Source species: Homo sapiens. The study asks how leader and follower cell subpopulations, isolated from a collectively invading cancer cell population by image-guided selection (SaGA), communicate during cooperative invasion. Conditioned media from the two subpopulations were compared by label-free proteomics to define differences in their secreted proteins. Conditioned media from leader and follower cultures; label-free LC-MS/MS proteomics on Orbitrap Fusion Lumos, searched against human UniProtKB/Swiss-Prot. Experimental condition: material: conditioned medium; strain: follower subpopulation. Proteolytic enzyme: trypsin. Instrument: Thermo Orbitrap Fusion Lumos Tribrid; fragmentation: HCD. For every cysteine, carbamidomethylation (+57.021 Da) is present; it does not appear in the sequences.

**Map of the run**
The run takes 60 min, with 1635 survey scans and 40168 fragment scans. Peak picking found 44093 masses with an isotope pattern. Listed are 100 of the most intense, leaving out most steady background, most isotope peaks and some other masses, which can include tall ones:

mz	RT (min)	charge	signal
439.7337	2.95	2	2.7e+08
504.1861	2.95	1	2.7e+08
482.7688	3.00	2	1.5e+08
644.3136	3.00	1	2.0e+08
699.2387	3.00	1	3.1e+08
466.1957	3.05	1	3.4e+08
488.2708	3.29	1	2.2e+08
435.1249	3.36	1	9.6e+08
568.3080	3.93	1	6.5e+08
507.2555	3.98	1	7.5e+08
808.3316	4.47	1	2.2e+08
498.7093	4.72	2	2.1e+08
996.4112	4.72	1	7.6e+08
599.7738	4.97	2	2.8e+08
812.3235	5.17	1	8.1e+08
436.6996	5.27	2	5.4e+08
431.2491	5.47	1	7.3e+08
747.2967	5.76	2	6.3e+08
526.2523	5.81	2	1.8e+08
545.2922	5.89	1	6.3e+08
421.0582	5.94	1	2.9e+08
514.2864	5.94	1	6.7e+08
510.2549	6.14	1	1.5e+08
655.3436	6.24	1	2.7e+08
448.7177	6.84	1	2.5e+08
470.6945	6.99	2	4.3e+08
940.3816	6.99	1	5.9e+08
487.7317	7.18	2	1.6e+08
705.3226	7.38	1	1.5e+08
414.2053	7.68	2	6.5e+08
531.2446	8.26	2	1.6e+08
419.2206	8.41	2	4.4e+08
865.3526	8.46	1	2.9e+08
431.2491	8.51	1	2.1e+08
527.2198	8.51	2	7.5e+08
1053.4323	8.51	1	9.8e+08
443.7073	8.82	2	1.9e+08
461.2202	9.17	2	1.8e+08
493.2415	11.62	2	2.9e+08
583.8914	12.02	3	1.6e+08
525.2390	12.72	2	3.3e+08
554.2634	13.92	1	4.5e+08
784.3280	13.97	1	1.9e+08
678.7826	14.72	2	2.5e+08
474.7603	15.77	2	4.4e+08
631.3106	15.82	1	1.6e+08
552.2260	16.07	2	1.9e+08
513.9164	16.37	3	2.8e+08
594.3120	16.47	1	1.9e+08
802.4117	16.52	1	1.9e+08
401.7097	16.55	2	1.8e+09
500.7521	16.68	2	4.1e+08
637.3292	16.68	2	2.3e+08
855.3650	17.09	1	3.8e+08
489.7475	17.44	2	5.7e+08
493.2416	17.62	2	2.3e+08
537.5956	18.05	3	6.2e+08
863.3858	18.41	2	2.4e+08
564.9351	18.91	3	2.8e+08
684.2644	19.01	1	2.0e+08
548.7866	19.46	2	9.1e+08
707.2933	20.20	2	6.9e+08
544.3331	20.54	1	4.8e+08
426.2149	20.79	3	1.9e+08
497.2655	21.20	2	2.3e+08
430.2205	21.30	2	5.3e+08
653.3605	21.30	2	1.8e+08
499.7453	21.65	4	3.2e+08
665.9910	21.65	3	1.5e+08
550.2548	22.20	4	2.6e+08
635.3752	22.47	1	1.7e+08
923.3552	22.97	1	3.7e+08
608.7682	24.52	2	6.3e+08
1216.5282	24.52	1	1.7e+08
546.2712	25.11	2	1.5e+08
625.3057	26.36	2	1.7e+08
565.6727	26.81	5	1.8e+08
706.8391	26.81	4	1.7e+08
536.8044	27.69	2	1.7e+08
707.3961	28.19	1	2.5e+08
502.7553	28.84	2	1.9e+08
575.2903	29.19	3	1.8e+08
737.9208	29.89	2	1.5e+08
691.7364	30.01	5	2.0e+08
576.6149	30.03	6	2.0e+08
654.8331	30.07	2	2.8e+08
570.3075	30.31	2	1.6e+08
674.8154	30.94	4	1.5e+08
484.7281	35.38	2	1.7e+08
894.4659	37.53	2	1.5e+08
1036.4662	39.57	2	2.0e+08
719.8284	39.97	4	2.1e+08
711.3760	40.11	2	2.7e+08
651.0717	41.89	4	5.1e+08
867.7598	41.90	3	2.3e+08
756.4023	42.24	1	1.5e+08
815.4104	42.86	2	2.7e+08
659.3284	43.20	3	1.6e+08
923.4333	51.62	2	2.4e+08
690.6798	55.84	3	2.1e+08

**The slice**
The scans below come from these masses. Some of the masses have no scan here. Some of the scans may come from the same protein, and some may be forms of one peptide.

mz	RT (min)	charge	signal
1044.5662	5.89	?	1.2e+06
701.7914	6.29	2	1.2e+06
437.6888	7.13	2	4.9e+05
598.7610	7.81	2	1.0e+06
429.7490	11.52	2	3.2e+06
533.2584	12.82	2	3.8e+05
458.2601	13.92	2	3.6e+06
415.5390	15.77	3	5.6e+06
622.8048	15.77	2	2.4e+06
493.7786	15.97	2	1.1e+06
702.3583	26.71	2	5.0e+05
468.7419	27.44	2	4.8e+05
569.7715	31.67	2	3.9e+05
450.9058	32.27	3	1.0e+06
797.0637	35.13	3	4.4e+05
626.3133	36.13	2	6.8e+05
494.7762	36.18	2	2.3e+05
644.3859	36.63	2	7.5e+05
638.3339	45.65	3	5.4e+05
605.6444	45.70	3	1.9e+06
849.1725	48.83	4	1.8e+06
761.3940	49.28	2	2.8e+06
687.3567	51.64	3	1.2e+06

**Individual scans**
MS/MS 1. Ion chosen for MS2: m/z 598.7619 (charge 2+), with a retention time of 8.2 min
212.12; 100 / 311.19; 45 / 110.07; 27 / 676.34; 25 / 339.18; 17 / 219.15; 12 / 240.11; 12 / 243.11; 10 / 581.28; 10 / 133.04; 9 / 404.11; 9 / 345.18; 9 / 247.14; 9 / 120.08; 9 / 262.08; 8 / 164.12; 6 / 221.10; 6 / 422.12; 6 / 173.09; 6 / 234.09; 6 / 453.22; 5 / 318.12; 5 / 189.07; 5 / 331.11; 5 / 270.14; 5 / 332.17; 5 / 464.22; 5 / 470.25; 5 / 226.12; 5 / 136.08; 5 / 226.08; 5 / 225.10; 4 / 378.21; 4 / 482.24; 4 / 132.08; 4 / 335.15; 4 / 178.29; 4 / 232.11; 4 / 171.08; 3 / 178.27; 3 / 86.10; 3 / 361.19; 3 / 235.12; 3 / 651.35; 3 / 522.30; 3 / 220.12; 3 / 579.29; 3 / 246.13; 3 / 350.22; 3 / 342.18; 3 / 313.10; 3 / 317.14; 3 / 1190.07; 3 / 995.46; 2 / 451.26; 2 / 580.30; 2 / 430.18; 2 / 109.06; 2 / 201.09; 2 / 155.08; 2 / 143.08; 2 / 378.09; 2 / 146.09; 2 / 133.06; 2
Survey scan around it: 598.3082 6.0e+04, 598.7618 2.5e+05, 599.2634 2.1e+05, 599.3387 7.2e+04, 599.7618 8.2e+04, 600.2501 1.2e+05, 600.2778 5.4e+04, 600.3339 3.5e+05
Peak annotations: y2 at 335.15, y8 at 995.46, b4 at 430.18, y2-H2O at 317.14, y2-NH3 at 318.12, L/I immonium at 86.10, F immonium at 120.08, C(cam) immonium at 133.04
Peptide candidates:
  SNMPDGFICR: 25%
From: Neurogenic locus notch homolog protein 2 (NOTCH2, Q04721), if the peptide is right

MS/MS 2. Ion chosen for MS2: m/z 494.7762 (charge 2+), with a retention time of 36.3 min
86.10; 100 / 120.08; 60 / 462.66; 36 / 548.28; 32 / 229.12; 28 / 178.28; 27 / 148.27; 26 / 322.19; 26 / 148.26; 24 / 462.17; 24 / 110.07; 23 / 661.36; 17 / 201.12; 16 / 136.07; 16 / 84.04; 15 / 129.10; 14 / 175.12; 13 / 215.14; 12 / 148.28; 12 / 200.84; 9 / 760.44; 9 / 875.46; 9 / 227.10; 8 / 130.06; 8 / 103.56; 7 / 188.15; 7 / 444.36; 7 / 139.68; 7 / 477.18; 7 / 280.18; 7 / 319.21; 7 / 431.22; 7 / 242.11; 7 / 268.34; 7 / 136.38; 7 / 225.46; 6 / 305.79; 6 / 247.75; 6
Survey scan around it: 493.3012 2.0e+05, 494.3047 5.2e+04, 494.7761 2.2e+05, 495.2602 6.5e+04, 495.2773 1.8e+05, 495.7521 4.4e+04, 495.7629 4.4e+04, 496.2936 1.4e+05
Peak annotations: y1 at 175.12, y2 at 322.19, y4 at 548.28, y5 at 661.36, y6 at 760.44, y7 at 875.46, b2 at 229.12, a2 at 201.12, int PE at 227.10, E-H2O immonium at 84.04, L/I immonium at 86.10, F immonium at 120.08
Peptide candidates:
  IDVLPEFR: 99%
From: Hepatocyte growth factor receptor (MET, P08581)

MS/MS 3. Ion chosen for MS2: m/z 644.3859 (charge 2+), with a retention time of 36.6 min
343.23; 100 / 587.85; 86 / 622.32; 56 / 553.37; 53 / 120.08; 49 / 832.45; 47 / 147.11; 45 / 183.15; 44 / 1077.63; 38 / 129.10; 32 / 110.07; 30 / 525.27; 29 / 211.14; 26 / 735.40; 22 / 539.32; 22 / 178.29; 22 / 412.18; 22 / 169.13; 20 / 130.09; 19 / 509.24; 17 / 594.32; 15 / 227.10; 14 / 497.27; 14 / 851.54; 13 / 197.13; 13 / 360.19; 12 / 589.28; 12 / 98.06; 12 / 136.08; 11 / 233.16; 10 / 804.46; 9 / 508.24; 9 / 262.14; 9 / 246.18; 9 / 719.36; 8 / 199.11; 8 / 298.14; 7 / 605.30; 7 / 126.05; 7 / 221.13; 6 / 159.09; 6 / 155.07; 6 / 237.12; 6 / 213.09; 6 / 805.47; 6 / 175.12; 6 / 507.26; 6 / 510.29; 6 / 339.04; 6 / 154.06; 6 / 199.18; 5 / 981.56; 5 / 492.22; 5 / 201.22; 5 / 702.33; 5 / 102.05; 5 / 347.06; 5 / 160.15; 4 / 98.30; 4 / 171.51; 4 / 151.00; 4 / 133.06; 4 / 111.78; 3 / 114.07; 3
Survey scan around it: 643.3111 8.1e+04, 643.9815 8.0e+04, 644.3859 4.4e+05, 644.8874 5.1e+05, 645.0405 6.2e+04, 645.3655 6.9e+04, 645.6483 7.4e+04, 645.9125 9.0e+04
Peak annotations: y1 at 147.11, y2 at 246.18, y3 at 343.23, y5 at 553.37, y8 at 851.54, y10 at 1077.63, y10++ at 539.32, y11++ at 587.85, b2 at 211.14, b6 at 622.32, b7 at 735.40, b8 at 832.45, y1-H2O at 129.10, y1-NH3 at 130.09, b6-NH3 at 605.30, a2 at 183.15, a6 at 594.32, a8 at 804.46, int PV-CO at 169.13, int PV at 197.13, int PE-CO at 199.11, int PE at 227.10, int PEA at 298.14, int PEAN at 412.18, int PPEAN at 509.24, int PEANI at 525.27, E immonium at 102.05
Peptide candidates:
  IPPEANIPIPVK: 99%
From: Peptidyl-glycine alpha-amidating monooxygenase (PAM, P19021)

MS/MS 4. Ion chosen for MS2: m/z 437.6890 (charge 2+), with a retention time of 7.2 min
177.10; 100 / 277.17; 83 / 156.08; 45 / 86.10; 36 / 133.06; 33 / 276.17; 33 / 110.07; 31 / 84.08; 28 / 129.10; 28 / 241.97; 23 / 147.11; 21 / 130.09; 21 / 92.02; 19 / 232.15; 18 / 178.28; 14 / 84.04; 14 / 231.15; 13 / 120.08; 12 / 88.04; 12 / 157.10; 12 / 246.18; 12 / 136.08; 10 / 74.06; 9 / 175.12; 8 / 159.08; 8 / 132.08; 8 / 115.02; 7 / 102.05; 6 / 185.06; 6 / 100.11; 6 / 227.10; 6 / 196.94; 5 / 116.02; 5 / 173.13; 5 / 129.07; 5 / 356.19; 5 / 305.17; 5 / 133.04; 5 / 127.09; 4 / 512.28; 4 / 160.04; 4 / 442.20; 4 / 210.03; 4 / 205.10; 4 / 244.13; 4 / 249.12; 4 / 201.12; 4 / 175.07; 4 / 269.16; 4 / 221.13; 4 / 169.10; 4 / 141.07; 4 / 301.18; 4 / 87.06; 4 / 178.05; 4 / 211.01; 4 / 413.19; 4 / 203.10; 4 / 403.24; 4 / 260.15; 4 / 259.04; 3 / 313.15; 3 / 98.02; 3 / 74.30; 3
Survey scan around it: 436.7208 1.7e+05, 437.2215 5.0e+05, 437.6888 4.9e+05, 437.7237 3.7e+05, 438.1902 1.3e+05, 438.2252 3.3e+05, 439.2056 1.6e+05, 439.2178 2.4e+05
Peak annotations: y1 at 156.08, y2 at 269.16, y3 at 356.19, y5 at 512.28, a1 at 88.04, L/I immonium at 86.10, H immonium at 110.07, C(cam) immonium at 133.04
Peptide candidates:
  DCSGVSLH: 50%
From: Peptidyl-glycine alpha-amidating monooxygenase (PAM, P19021), if the peptide is right

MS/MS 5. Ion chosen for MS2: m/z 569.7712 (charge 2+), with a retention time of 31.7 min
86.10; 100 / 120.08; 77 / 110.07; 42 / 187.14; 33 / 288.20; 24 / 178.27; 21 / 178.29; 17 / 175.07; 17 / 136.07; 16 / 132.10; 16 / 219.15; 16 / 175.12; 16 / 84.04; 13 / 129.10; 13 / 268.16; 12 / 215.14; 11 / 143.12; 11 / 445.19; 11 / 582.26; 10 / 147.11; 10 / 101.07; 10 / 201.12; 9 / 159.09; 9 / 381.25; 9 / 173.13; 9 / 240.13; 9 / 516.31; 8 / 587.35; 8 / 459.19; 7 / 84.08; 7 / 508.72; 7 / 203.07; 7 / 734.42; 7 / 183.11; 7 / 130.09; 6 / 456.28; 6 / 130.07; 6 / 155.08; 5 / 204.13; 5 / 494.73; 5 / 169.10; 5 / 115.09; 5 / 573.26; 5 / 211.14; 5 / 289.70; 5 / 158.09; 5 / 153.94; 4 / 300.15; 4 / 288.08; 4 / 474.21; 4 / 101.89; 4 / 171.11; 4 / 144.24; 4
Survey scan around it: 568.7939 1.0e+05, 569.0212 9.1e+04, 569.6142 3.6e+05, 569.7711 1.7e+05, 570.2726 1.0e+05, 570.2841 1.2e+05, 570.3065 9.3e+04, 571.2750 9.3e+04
Peak annotations: y1 at 175.12, y2 at 288.20, y4 at 516.31, y5 at 587.35, y6 at 734.42, b2 at 203.07, y1-NH3 at 158.09, a2 at 175.07, int ALD at 300.15, L/I immonium at 86.10, F immonium at 120.08
Peptide candidates:
  DSSDFALDIR: 90%
From: Peptidyl-glycine alpha-amidating monooxygenase (PAM, P19021)

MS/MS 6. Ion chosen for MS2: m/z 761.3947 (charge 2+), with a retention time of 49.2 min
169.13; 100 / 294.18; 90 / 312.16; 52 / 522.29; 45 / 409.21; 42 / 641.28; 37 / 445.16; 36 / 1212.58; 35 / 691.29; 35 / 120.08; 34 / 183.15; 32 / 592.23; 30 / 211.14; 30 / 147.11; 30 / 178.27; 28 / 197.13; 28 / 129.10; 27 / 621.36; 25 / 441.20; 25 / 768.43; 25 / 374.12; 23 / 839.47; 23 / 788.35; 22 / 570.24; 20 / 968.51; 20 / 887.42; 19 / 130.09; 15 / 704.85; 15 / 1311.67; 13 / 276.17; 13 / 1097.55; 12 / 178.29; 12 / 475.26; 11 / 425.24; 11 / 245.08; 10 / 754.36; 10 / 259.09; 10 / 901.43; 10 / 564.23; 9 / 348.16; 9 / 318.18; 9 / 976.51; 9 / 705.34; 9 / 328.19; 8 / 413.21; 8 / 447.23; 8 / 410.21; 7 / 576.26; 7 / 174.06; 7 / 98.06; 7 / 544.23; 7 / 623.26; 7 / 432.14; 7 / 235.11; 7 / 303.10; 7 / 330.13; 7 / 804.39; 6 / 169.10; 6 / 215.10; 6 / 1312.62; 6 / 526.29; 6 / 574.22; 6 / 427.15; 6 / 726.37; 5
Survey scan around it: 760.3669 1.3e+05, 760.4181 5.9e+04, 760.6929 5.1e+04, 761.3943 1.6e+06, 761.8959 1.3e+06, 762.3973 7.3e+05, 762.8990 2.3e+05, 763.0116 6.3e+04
Peak annotations: y1 at 147.11, y2 at 294.18, y3 at 409.21, y4 at 522.29, y5 at 621.36, y6 at 768.43, y7 at 839.47, y8 at 968.51, y9 at 1097.55, y10 at 1212.58, y12++ at 704.85, b2 at 211.14, b4 at 425.24, b7 at 754.36, b8 at 901.43, y1-H2O at 129.10, y1-NH3 at 130.09, y2-H2O at 276.17, a2 at 183.15, int PV-CO at 169.13, int PV at 197.13, int VD at 215.10, int DE at 245.08, int EE at 259.09, int PVD at 312.16, int AFV at 318.18, int VID at 328.19, int EEA at 330.13, int EAF at 348.16, int DEE at 374.12, int PVDE at 441.20, int DEEA at 445.16, int EAFV at 447.23, int FVID at 475.26, int PVDEE at 570.24, int PVDEEA at 641.28, F immonium at 120.08
Peptide candidates:
  IPVDEEAFVIDFK: 99%
From: Peptidyl-glycine alpha-amidating monooxygenase (PAM, P19021)

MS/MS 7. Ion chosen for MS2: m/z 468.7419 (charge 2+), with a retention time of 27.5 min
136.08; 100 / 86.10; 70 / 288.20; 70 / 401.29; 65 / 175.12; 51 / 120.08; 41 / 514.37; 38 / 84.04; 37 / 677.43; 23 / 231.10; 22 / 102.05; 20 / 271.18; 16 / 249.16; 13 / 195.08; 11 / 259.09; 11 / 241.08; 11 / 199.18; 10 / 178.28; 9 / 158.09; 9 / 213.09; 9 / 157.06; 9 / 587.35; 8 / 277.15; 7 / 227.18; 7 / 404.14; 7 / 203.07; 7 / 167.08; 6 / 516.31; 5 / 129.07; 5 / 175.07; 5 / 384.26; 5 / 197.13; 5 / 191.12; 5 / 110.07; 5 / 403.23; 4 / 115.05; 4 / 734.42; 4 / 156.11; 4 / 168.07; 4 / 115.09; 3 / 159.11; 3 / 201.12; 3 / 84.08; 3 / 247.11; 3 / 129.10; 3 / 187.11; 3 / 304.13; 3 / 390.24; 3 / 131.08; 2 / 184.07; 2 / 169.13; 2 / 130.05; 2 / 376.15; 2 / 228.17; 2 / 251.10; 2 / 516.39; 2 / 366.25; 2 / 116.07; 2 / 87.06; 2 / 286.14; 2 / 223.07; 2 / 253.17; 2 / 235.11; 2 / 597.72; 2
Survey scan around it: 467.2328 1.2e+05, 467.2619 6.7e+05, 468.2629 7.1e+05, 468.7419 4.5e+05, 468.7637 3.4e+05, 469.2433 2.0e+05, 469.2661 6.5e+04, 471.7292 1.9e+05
Compared with scan 5, this peptide measures about 202.06 Da lighter. Recurring here: that scan's y1, y2, y4, y5 and y6.
Peak annotations: y1 at 175.12, y2 at 288.20, y3 at 403.23, y4 at 516.31, y5 at 587.35, y6 at 734.42, b2 at 203.07, y1-NH3 at 158.09, y2-NH3 at 271.18, a2 at 175.07, L/I immonium at 86.10, F immonium at 120.08
Peptide candidates:
  SDFALDIR: 99%
From: Peptidyl-glycine alpha-amidating monooxygenase (PAM, P19021)

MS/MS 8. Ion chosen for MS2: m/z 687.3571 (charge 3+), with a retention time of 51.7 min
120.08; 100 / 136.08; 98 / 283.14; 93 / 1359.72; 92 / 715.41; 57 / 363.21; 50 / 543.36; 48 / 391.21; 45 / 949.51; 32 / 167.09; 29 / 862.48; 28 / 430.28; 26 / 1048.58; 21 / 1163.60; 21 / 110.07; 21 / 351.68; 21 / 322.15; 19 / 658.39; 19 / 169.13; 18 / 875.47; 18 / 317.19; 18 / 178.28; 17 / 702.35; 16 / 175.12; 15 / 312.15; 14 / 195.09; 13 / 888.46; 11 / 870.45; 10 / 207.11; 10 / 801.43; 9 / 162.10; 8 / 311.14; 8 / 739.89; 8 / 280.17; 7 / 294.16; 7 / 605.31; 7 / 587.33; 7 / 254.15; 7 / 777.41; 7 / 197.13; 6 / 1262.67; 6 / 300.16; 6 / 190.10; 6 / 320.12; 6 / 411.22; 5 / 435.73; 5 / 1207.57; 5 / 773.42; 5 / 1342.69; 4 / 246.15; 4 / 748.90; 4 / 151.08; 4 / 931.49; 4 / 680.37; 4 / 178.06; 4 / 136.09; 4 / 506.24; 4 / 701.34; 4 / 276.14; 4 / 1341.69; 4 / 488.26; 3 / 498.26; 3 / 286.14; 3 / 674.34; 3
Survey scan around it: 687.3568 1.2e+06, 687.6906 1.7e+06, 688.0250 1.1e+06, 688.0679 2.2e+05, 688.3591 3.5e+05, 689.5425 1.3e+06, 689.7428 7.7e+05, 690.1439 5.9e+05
Peak annotations: y1 at 175.12, y2 at 246.15, y3 at 317.19, y4 at 430.28, y5 at 543.36, y6 at 658.39, y7 at 715.41, y8 at 862.48, y9 at 949.51, y10 at 1048.58, y11 at 1163.60, y12 at 1262.67, y13 at 1359.72, y13++ at 680.37, y14++ at 748.90, y15++ at 777.41, y17++ at 875.47, b2 at 311.14, b6 at 701.34, y3-NH3 at 300.16, y9-H2O at 931.49, y13-NH3 at 1342.69, y14-H2O++ at 739.89, a2 at 283.14, int GH-CO at 167.09, int PV-CO at 169.13, int GH at 195.09, int PV at 197.13, int PVG at 254.15, int GDL at 286.14, int VGH at 294.16, int PVD at 312.15, int FGD at 320.12, int PVGH at 391.21, int PVDV at 411.22, int PVGHP at 488.26, int PVDVS at 498.26, int PVGHPV at 587.33, H immonium at 110.07, F immonium at 120.08, Y immonium at 136.08
Peptide candidates:
  FYPVGHPVDVSFGDLLAAR: 99%
From: Peptidyl-glycine alpha-amidating monooxygenase (PAM, P19021)

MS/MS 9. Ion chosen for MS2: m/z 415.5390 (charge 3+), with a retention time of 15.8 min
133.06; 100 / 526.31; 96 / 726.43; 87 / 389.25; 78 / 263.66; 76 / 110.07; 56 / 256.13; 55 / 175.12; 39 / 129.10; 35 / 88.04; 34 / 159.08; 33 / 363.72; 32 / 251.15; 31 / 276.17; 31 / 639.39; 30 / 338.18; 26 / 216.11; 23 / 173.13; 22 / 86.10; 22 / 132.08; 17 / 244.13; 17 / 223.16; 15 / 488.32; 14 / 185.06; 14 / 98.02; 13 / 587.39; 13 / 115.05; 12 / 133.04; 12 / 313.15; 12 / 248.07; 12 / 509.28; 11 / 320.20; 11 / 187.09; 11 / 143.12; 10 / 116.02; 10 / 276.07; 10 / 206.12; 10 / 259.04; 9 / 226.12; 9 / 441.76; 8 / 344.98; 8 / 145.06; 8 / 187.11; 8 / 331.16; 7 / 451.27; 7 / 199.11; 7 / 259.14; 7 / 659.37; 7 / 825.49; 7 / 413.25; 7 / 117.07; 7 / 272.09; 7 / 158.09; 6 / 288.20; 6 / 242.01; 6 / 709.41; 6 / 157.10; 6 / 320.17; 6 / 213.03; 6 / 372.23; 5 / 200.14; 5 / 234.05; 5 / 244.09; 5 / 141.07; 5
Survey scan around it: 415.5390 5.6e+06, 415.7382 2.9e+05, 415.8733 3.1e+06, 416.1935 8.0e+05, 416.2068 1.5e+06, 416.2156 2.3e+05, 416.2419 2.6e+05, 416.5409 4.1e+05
Peak annotations: y1 at 175.12, y2 at 276.17, y3 at 389.25, y4 at 526.31, y4++ at 263.66, y5 at 639.39, y5++ at 320.20, y6 at 726.43, y6++ at 363.72, y7 at 825.49, y7++ at 413.25, y8++ at 441.76, b2 at 276.07, y1-NH3 at 158.09, y2-NH3 at 259.14, y3-NH3 at 372.23, y4-NH3 at 509.28, y6-NH3 at 709.41, a1 at 88.04, a2 at 248.07, int SG-CO at 117.07, int GV-CO at 129.10, int SG at 145.06, int GV at 157.10, int VS at 187.11, int LH-CO at 223.16, int SGV-H2O at 226.12, int SGV at 244.13, int LH at 251.15, int SLH-H2O at 320.17, int SGVS at 331.16, int SLH at 338.18, int SLHL at 451.27, L/I immonium at 86.10, H immonium at 110.07, C(cam) immonium at 133.04
Peptide candidates:
  DCSGVSLHLTR: 99%
From: Peptidyl-glycine alpha-amidating monooxygenase (PAM, P19021)

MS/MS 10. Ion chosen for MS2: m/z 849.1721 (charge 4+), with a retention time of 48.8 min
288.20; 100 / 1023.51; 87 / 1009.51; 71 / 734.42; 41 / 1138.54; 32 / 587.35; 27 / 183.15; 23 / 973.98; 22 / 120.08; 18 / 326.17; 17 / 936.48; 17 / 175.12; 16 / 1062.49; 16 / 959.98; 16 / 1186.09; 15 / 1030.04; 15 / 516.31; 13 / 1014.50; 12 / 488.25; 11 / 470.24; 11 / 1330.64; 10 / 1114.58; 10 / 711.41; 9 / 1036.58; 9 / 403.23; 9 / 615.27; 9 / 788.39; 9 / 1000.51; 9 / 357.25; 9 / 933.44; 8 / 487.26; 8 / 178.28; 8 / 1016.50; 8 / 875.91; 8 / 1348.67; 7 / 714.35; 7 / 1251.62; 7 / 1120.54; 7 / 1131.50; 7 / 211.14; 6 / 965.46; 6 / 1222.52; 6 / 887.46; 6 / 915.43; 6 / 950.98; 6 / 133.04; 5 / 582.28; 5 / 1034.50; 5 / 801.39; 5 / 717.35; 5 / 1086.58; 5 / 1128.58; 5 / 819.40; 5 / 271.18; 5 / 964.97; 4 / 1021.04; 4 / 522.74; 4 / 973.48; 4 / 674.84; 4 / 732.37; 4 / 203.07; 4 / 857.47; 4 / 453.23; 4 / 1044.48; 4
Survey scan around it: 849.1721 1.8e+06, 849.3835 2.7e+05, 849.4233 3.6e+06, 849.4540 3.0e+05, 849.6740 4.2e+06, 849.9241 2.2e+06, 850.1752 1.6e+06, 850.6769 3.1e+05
Relative to scan 5, the neutral mass is about 2255.13 Da heavier. Recurring here: scan 5's y1, y2, y4, y5 and y6.
Peak annotations: y1 at 175.12, y2 at 288.20, y3 at 403.23, y4 at 516.31, y5 at 587.35, y6 at 734.42, y8 at 936.48, y9 at 1023.51, y10 at 1138.54, y11 at 1251.62, y12 at 1348.67, y12++ at 674.84, y19++ at 1030.04, y20++ at 1086.58, b4 at 488.25, b6 at 732.37, b7 at 819.40, b8 at 933.44, b9 at 1062.49, b10 at 1222.52, b15++ at 875.91, b17++ at 973.98, b20++ at 1128.58, b21++ at 1186.09, b24++ at 1330.64, y2-NH3 at 271.18, y10-H2O at 1120.54, y19-H2O++ at 1021.04, b4-H2O at 470.24, b6-H2O at 714.35, b7-H2O at 801.39, b8-H2O at 915.43, b9-H2O at 1044.48, b9-H2O++ at 522.74, b17-H2O++ at 964.97, b17-NH3++ at 965.46, b18-H2O++ at 1014.50, int PI-CO at 183.15, int DS at 203.07, int PI at 211.14, int PID at 326.17, int PIDSSD at 615.27, F immonium at 120.08, C(cam) immonium at 133.04
Peptide candidates:
  ETTRPFSNECLGTTRPVVPIDSSDFALDIR: 99%
From: Peptidyl-glycine alpha-amidating monooxygenase (PAM, P19021)

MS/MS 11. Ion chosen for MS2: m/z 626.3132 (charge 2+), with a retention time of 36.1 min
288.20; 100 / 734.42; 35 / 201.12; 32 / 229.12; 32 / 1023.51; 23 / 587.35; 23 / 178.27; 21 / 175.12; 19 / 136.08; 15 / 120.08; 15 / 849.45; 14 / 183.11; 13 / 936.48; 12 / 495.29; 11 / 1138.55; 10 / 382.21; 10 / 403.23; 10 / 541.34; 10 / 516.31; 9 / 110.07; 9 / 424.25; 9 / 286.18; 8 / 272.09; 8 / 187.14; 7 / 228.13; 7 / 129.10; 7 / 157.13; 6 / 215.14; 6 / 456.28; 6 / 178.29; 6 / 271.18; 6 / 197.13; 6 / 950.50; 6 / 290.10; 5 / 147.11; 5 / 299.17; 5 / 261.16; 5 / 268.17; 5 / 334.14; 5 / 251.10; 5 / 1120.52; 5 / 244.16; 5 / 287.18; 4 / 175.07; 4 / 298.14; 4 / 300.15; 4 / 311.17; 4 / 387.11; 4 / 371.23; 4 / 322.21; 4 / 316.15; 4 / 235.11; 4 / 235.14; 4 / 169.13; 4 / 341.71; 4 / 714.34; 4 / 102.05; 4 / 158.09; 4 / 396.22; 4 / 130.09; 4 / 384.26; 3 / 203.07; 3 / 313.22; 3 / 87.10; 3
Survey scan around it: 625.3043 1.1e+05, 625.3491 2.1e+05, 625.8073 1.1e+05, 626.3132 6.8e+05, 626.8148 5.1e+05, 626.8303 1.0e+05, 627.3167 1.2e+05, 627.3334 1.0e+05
Relative to scan 5, the neutral mass is about 113.08 Da heavier. Shared peaks include scan 5's y1, y2, y4, y5 and y6. Moved by the same mass: that scan's b2 to 316.15 (b3 here).
Peak annotations: y1 at 175.12, y2 at 288.20, y3 at 403.23, y4 at 516.31, y5 at 587.35, y6 at 734.42, y7 at 849.45, y8 at 936.48, y9 at 1023.51, y10 at 1138.55, b2 at 229.12, b3 at 316.15, y1-NH3 at 158.09, y2-NH3 at 271.18, y10-H2O at 1120.52, b3-H2O at 298.14, a2 at 201.12, int SS at 175.07, int DS at 203.07, int DSS-H2O at 272.09, int DSS at 290.10, int ALD at 300.15, int DFA at 334.14, F immonium at 120.08
Peptide candidates:
  IDSSDFALDIR: 99%
From: Peptidyl-glycine alpha-amidating monooxygenase (PAM, P19021)

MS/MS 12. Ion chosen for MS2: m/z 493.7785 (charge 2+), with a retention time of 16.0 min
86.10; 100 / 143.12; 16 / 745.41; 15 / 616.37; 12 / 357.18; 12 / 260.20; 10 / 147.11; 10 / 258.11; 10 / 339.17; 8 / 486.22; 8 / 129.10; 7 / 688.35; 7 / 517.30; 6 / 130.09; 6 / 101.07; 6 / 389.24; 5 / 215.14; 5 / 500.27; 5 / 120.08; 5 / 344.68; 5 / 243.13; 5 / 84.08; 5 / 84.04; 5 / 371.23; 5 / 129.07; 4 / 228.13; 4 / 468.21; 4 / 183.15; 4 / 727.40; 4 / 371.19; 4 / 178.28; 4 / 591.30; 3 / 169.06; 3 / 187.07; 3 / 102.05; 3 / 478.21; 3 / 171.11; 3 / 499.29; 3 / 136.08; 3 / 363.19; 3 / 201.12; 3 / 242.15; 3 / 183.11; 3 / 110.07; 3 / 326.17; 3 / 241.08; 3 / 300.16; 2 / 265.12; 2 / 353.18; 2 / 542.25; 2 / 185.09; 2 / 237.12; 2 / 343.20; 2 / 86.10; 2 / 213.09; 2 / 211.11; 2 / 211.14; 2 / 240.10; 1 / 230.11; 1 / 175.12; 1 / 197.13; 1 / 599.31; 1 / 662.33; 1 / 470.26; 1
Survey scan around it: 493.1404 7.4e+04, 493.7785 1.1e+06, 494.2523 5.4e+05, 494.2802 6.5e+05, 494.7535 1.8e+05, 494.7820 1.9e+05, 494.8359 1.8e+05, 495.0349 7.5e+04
Peak annotations: y1 at 147.11, y2 at 260.20, y3 at 389.24, y4 at 517.30, y5 at 616.37, y6 at 745.41, b2 at 129.07, b3 at 242.15, b4 at 371.19, b5 at 470.26, y1-H2O at 129.10, y1-NH3 at 130.09, y3-H2O at 371.23, y4-H2O at 499.29, y4-NH3 at 500.27, y6-H2O at 727.40, b4-H2O at 353.18, a2 at 101.07, a4 at 343.20, int GI-CO at 143.12, int GI at 171.11, int IE-CO at 215.14, int VQ at 228.13, int QE-CO at 230.11, int QE-H2O at 240.10, int IE at 243.13, int QE at 258.11, int GIE at 300.16, int EVQ-H2O at 339.17, int EVQ at 357.18, int EVQE at 486.22, E-H2O immonium at 84.04, K-NH3 immonium at 84.08, L/I immonium at 86.10, E immonium at 102.05
Peptide candidates:
  AGIEVQEIK: 99%
From: Peptidyl-glycine alpha-amidating monooxygenase (PAM, P19021)

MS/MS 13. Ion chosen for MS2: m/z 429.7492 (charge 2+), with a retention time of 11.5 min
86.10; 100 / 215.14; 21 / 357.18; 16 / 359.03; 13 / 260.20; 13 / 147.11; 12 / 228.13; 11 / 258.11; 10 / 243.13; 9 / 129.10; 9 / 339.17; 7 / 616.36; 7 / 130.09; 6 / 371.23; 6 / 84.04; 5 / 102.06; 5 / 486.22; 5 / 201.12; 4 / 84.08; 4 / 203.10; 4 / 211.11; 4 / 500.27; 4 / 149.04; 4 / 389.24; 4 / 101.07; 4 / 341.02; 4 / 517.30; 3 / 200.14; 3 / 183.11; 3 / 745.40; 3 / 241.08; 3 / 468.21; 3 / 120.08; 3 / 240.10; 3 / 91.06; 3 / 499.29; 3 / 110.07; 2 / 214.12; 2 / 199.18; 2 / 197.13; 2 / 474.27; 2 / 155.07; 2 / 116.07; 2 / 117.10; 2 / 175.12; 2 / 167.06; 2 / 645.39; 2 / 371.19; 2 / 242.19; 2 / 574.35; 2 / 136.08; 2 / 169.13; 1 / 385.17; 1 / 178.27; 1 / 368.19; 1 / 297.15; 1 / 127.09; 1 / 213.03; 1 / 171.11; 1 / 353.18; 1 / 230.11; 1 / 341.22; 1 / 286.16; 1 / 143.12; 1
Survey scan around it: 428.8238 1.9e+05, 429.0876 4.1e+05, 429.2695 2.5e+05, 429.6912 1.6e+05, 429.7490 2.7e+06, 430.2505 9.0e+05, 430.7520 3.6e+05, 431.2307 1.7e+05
Relative to scan 12, the neutral mass is about 128.06 Da lighter. The peaks in common include scan 12's y1, y2, y3, y4, y5 and y6. Moved by the same mass: that scan's b4 to 243.13 (b2 here).
Peak annotations: y1 at 147.11, y2 at 260.20, y3 at 389.24, y4 at 517.30, y5 at 616.36, y6 at 745.40, b2 at 243.13, y1-H2O at 129.10, y1-NH3 at 130.09, y2-H2O at 242.19, y3-H2O at 371.23, y4-H2O at 499.29, y4-NH3 at 500.27, a2 at 215.14, int VQ-CO at 200.14, int VQ at 228.13, int QE-CO at 230.11, int QE-H2O at 240.10, int QE at 258.11, int EVQ-H2O at 339.17, int EVQ at 357.18, int EVQE at 486.22, E-H2O immonium at 84.04, K-NH3 immonium at 84.08, L/I immonium at 86.10, Q immonium at 101.07, E immonium at 102.06
Peptide candidates:
  IEVQEIK: 99%
From: Peptidyl-glycine alpha-amidating monooxygenase (PAM, P19021)

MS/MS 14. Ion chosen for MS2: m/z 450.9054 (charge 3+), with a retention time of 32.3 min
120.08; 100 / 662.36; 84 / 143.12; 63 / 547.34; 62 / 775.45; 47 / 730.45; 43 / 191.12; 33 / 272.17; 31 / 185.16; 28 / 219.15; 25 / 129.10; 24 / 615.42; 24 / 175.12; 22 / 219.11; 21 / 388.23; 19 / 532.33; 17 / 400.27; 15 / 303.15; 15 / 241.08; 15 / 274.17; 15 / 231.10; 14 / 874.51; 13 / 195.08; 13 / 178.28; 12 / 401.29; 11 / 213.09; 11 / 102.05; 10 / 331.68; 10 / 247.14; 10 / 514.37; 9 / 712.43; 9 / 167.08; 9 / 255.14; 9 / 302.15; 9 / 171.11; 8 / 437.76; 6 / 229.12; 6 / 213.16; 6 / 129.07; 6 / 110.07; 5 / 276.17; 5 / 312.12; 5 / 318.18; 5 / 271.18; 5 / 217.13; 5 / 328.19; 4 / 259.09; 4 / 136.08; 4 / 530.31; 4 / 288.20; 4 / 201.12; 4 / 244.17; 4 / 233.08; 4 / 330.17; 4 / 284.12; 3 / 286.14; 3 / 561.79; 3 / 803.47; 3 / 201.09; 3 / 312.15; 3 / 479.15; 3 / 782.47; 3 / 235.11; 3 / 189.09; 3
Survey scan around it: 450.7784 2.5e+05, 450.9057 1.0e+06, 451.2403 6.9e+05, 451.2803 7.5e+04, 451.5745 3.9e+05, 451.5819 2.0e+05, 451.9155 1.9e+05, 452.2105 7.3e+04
Peak annotations: y1 at 175.12, y2 at 272.17, y3 at 400.27, y4 at 547.34, y4++ at 274.17, y5 at 662.36, y5++ at 331.68, y6 at 775.45, y6++ at 388.23, y7 at 874.51, y7++ at 437.76, b2 at 259.09, y2-NH3 at 255.14, y4-NH3 at 530.31, b2-H2O at 241.08, b3-H2O at 312.12, a1 at 102.05, a2 at 231.10, int VI-CO at 185.16, int AF-CO at 191.12, int EA at 201.09, int ID-CO at 201.12, int VI at 213.16, int AF at 219.11, int FV-CO at 219.15, int ID at 229.12, int FV at 247.14, int FK at 276.17, int AFV at 318.18, int VID at 328.19, F immonium at 120.08
Peptide candidates:
  EEAFVIDFKPR: 99%
From: Peptidyl-glycine alpha-amidating monooxygenase (PAM, P19021)

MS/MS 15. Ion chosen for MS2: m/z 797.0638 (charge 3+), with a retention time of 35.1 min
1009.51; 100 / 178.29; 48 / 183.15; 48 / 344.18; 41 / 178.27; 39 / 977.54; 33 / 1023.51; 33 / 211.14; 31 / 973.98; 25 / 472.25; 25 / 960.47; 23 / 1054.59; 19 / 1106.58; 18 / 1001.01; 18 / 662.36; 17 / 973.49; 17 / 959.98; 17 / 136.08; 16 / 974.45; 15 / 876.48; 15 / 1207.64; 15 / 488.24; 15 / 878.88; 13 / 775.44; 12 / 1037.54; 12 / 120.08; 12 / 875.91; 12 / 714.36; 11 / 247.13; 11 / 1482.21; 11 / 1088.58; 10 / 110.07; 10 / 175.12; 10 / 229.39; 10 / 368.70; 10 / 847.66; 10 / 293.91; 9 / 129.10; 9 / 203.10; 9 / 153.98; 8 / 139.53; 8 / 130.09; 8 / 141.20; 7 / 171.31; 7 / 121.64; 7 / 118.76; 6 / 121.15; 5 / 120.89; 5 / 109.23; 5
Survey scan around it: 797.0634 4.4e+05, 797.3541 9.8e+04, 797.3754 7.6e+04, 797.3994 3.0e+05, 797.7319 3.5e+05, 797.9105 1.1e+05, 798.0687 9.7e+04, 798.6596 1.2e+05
Relative to scan 10, the neutral mass is about 1004.49 Da lighter. Recurring here: that scan's b4, b15++ and b17++. Shifted by that mass: that scan's y11 to 247.13 (y2 here), y12 to 344.18 (y3 here).
Peak annotations: y2 at 247.13, y3 at 344.18, y10 at 1054.59, b4 at 488.24, b15++ at 875.91, b17++ at 973.98, b18++ at 1023.51, y10-NH3 at 1037.54, b6-H2O at 714.36, a2 at 203.10, F immonium at 120.08
Peptide candidates:
  ETTRPFSNECLGTTRPVVPID: 90%
From: Peptidyl-glycine alpha-amidating monooxygenase (PAM, P19021)

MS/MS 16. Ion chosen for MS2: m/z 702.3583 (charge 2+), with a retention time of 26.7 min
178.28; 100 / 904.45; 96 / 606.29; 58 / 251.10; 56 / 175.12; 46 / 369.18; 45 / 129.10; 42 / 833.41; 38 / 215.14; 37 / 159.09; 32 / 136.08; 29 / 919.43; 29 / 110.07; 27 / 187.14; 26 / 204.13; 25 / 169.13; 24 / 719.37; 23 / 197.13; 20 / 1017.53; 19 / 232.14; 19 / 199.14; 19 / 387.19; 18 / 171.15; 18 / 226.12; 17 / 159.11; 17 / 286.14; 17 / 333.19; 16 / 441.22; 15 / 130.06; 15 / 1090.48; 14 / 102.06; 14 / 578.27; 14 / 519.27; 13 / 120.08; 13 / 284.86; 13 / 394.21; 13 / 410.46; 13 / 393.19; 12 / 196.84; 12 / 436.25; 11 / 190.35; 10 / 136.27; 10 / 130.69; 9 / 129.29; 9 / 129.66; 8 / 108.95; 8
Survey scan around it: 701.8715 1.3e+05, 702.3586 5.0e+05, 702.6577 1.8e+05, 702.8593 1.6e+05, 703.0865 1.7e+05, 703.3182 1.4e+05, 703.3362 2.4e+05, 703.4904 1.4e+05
Peak annotations: y1 at 175.12, y2 at 232.14, y6 at 606.29, y7 at 719.37, y8 at 833.41, y9 at 904.45, y10 at 1017.53, b3 at 286.14, b4 at 387.19, b4-H2O at 369.18, E immonium at 102.06
Peptide candidates:
  GDLTIANLGTSEGR: 99%
From: Hepatocyte growth factor receptor (MET, P08581)

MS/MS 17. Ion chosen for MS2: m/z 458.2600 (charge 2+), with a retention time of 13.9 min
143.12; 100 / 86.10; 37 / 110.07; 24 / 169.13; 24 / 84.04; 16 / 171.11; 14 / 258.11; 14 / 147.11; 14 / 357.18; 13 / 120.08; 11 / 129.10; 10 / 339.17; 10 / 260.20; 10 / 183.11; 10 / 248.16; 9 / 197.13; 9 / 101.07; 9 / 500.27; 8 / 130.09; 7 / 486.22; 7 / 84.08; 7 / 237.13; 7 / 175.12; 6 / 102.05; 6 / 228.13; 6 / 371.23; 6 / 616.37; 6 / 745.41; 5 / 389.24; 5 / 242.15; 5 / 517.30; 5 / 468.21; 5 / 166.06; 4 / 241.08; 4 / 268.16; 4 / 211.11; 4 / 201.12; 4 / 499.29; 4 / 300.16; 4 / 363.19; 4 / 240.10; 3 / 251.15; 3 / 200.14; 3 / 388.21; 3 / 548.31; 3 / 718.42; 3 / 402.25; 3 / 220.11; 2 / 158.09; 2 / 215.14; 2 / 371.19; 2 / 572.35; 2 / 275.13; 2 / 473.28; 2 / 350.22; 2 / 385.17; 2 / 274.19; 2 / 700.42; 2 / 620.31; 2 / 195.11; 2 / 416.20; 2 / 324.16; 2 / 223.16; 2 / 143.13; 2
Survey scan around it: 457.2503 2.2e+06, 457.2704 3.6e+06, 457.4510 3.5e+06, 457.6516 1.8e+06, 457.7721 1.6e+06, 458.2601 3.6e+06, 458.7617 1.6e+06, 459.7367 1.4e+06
Against scan 13, the neutral mass is about 57.02 Da heavier. Shared peaks include scan 13's y1, y2, y3, y4, y5 and y6. Shifted by that mass: that scan's b2 to 300.16 (b3 here).
Peak annotations: y1 at 147.11, y2 at 260.20, y3 at 389.24, y4 at 517.30, y5 at 616.37, y6 at 745.41, b2 at 171.11, b3 at 300.16, y1-H2O at 129.10, y1-NH3 at 130.09, y3-H2O at 371.23, y4-H2O at 499.29, y4-NH3 at 500.27, a2 at 143.12, int VQ-CO at 200.14, int VQ at 228.13, int QE-H2O at 240.10, int QE at 258.11, int EVQ-H2O at 339.17, int EVQ at 357.18, int QEI at 371.19, int EVQE at 486.22, E-H2O immonium at 84.04, K-NH3 immonium at 84.08, L/I immonium at 86.10, Q immonium at 101.07, E immonium at 102.05
Peptide candidates:
  GIEVQEIK: 99%
From: Peptidyl-glycine alpha-amidating monooxygenase (PAM, P19021)

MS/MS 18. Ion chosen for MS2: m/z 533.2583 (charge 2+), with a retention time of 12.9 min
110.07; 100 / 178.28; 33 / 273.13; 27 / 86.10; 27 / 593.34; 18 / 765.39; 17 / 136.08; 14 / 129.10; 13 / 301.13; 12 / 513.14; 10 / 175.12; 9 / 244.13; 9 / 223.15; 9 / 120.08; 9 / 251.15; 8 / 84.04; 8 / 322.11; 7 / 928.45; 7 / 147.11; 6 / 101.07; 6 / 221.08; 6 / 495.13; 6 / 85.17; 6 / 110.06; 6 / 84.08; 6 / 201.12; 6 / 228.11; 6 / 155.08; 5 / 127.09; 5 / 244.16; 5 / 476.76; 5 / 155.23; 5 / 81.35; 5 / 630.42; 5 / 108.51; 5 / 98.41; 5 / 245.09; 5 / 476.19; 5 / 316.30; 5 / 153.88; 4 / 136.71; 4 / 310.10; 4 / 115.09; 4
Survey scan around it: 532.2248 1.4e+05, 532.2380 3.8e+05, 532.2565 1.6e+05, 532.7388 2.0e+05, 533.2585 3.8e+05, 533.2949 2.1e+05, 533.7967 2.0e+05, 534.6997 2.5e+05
Peak annotations: y1 at 175.12, y5 at 593.34, y7 at 765.39, y8 at 928.45, b2 at 301.13, a2 at 273.13, int IS at 201.12, L/I immonium at 86.10, H immonium at 110.07, F immonium at 120.08, Y immonium at 136.08
Peptide candidates:
  HYGDISAFR: 98%
From: Peptidyl-glycine alpha-amidating monooxygenase (PAM, P19021)

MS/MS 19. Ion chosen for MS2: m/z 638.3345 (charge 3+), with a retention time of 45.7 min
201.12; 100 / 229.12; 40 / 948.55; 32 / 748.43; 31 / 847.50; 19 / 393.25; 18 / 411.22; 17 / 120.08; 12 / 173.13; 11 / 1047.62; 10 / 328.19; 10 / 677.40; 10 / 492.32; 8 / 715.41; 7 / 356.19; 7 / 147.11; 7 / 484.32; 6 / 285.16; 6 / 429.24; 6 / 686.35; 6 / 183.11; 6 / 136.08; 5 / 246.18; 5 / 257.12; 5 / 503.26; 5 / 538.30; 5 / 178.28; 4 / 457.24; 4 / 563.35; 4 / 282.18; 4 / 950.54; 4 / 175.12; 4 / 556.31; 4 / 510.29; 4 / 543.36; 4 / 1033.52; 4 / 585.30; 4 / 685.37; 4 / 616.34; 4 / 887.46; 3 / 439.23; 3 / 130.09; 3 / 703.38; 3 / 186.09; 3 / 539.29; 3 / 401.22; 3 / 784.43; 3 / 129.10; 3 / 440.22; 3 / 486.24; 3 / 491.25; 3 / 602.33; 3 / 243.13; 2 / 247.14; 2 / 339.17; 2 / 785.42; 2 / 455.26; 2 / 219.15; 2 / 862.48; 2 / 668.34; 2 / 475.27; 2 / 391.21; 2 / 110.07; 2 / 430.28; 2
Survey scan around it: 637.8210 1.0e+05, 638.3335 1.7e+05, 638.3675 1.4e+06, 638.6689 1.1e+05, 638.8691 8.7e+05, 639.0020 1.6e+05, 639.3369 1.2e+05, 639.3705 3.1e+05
Relative to scan 8, this peptide measures about 147.07 Da lighter. Recurring here: scan 8's y1, y4, y5, y7 and y8.
Peak annotations: y1 at 175.12, y4 at 430.28, y5 at 543.36, y7 at 715.41, y8 at 862.48, H immonium at 110.07, F immonium at 120.08, Y immonium at 136.08
Peptide candidates:
  YPVGHPVDVSFGDLLAAR: 75%
From: Peptidyl-glycine alpha-amidating monooxygenase (PAM, P19021), if the peptide is right

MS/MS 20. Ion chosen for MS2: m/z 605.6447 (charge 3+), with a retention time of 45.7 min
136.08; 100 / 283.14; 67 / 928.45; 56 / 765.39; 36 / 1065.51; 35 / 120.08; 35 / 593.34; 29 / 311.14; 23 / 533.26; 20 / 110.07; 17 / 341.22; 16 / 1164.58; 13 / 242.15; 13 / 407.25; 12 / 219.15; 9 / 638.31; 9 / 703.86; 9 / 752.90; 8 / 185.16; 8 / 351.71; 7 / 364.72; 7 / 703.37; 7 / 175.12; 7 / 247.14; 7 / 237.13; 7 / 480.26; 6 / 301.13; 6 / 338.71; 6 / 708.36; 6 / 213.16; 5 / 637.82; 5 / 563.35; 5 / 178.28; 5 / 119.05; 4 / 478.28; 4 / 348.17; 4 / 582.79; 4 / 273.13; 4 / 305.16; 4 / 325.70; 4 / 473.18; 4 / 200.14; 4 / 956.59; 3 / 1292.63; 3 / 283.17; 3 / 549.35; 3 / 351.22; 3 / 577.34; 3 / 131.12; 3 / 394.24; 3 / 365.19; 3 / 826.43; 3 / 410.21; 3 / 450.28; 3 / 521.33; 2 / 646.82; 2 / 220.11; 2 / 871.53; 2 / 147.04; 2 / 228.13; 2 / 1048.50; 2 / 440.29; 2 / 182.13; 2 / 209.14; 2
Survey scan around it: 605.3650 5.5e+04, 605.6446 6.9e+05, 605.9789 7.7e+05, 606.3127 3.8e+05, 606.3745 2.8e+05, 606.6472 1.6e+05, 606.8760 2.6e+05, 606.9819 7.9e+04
Relative to scan 18, this peptide measures about 749.41 Da heavier. Recurring here: scan 18's y1, y5, y7 and y8.
Peak annotations: y1 at 175.12, y4 at 480.26, y5 at 593.34, y6 at 708.36, y7 at 765.39, y8 at 928.45, y9 at 1065.51, y9++ at 533.26, y10 at 1164.58, y10++ at 582.79, y11 at 1292.63, y11++ at 646.82, y12++ at 703.37, y13++ at 752.90, y14++ at 826.43, b2 at 311.14, b3 at 410.21, y2-NH3 at 305.16, y11-H2O++ at 637.82, y11-NH3++ at 638.31, a2 at 283.14, int VL-CO at 185.16, int QV-CO at 200.14, int VH-CO at 209.14, int VL at 213.16, int FV-CO at 219.15, int QV at 228.13, int VH at 237.13, int LQ at 242.15, int FV at 247.14, int HY-CO at 273.13, int HY at 301.13, int VLQ at 341.22, int QVH at 365.19, int VLQV at 440.29, int HYGD at 473.18, int LQVH at 478.28, H immonium at 110.07, F immonium at 120.08, Y immonium at 136.08, y12++ M+1 at 703.86
Peptide candidates:
  YFVLQVHYGDISAFR: 99%
From: Peptidyl-glycine alpha-amidating monooxygenase (PAM, P19021)

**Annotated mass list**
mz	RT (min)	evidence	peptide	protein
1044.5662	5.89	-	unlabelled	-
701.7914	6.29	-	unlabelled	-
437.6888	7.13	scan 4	DCSGVSLH (uncertain)	PAM, if the peptide is right
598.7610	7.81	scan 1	SNMPDGFICR (only a guess)	NOTCH2, if the peptide is right
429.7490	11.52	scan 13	IEVQEIK	PAM
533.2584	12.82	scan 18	HYGDISAFR	PAM
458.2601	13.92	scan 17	GIEVQEIK	PAM
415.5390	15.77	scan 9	DCSGVSLHLTR	PAM
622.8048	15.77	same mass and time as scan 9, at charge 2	DCSGVSLHLTR	PAM
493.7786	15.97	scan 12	AGIEVQEIK	PAM
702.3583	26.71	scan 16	GDLTIANLGTSEGR	MET
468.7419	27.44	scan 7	SDFALDIR	PAM
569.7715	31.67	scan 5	DSSDFALDIR	PAM
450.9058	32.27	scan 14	EEAFVIDFKPR	PAM
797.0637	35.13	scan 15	ETTRPFSNECLGTTRPVVPID	PAM
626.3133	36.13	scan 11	IDSSDFALDIR	PAM
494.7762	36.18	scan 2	IDVLPEFR	MET
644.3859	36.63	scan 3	IPPEANIPIPVK	PAM
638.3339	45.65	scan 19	YPVGHPVDVSFGDLLAAR (uncertain)	PAM, if the peptide is right
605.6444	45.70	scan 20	YFVLQVHYGDISAFR	PAM
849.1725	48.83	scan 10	ETTRPFSNECLGTTRPVVPIDSSDFALDIR	PAM
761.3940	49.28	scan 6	IPVDEEAFVIDFK	PAM
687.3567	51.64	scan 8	FYPVGHPVDVSFGDLLAAR	PAM

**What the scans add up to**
- Scans 2 and 16: 2 peptides of Hepatocyte growth factor receptor (MET, P08581). These scans cover residues 235-242 and 448-461 of its 1390 residues.
- Scans 3, 5, 6, 7, 8, 9, 10, 11, 12, 13, 14, 15, 17, 18 and 20: 15 peptides of Peptidyl-glycine alpha-amidating monooxygenase (PAM, P19021). These scans cover residues 33-62, 81-95, 161-175, 180-190, 269-287, 341-352 and 820-828 of its 973 residues. Scans 4 and 19 may belong here too.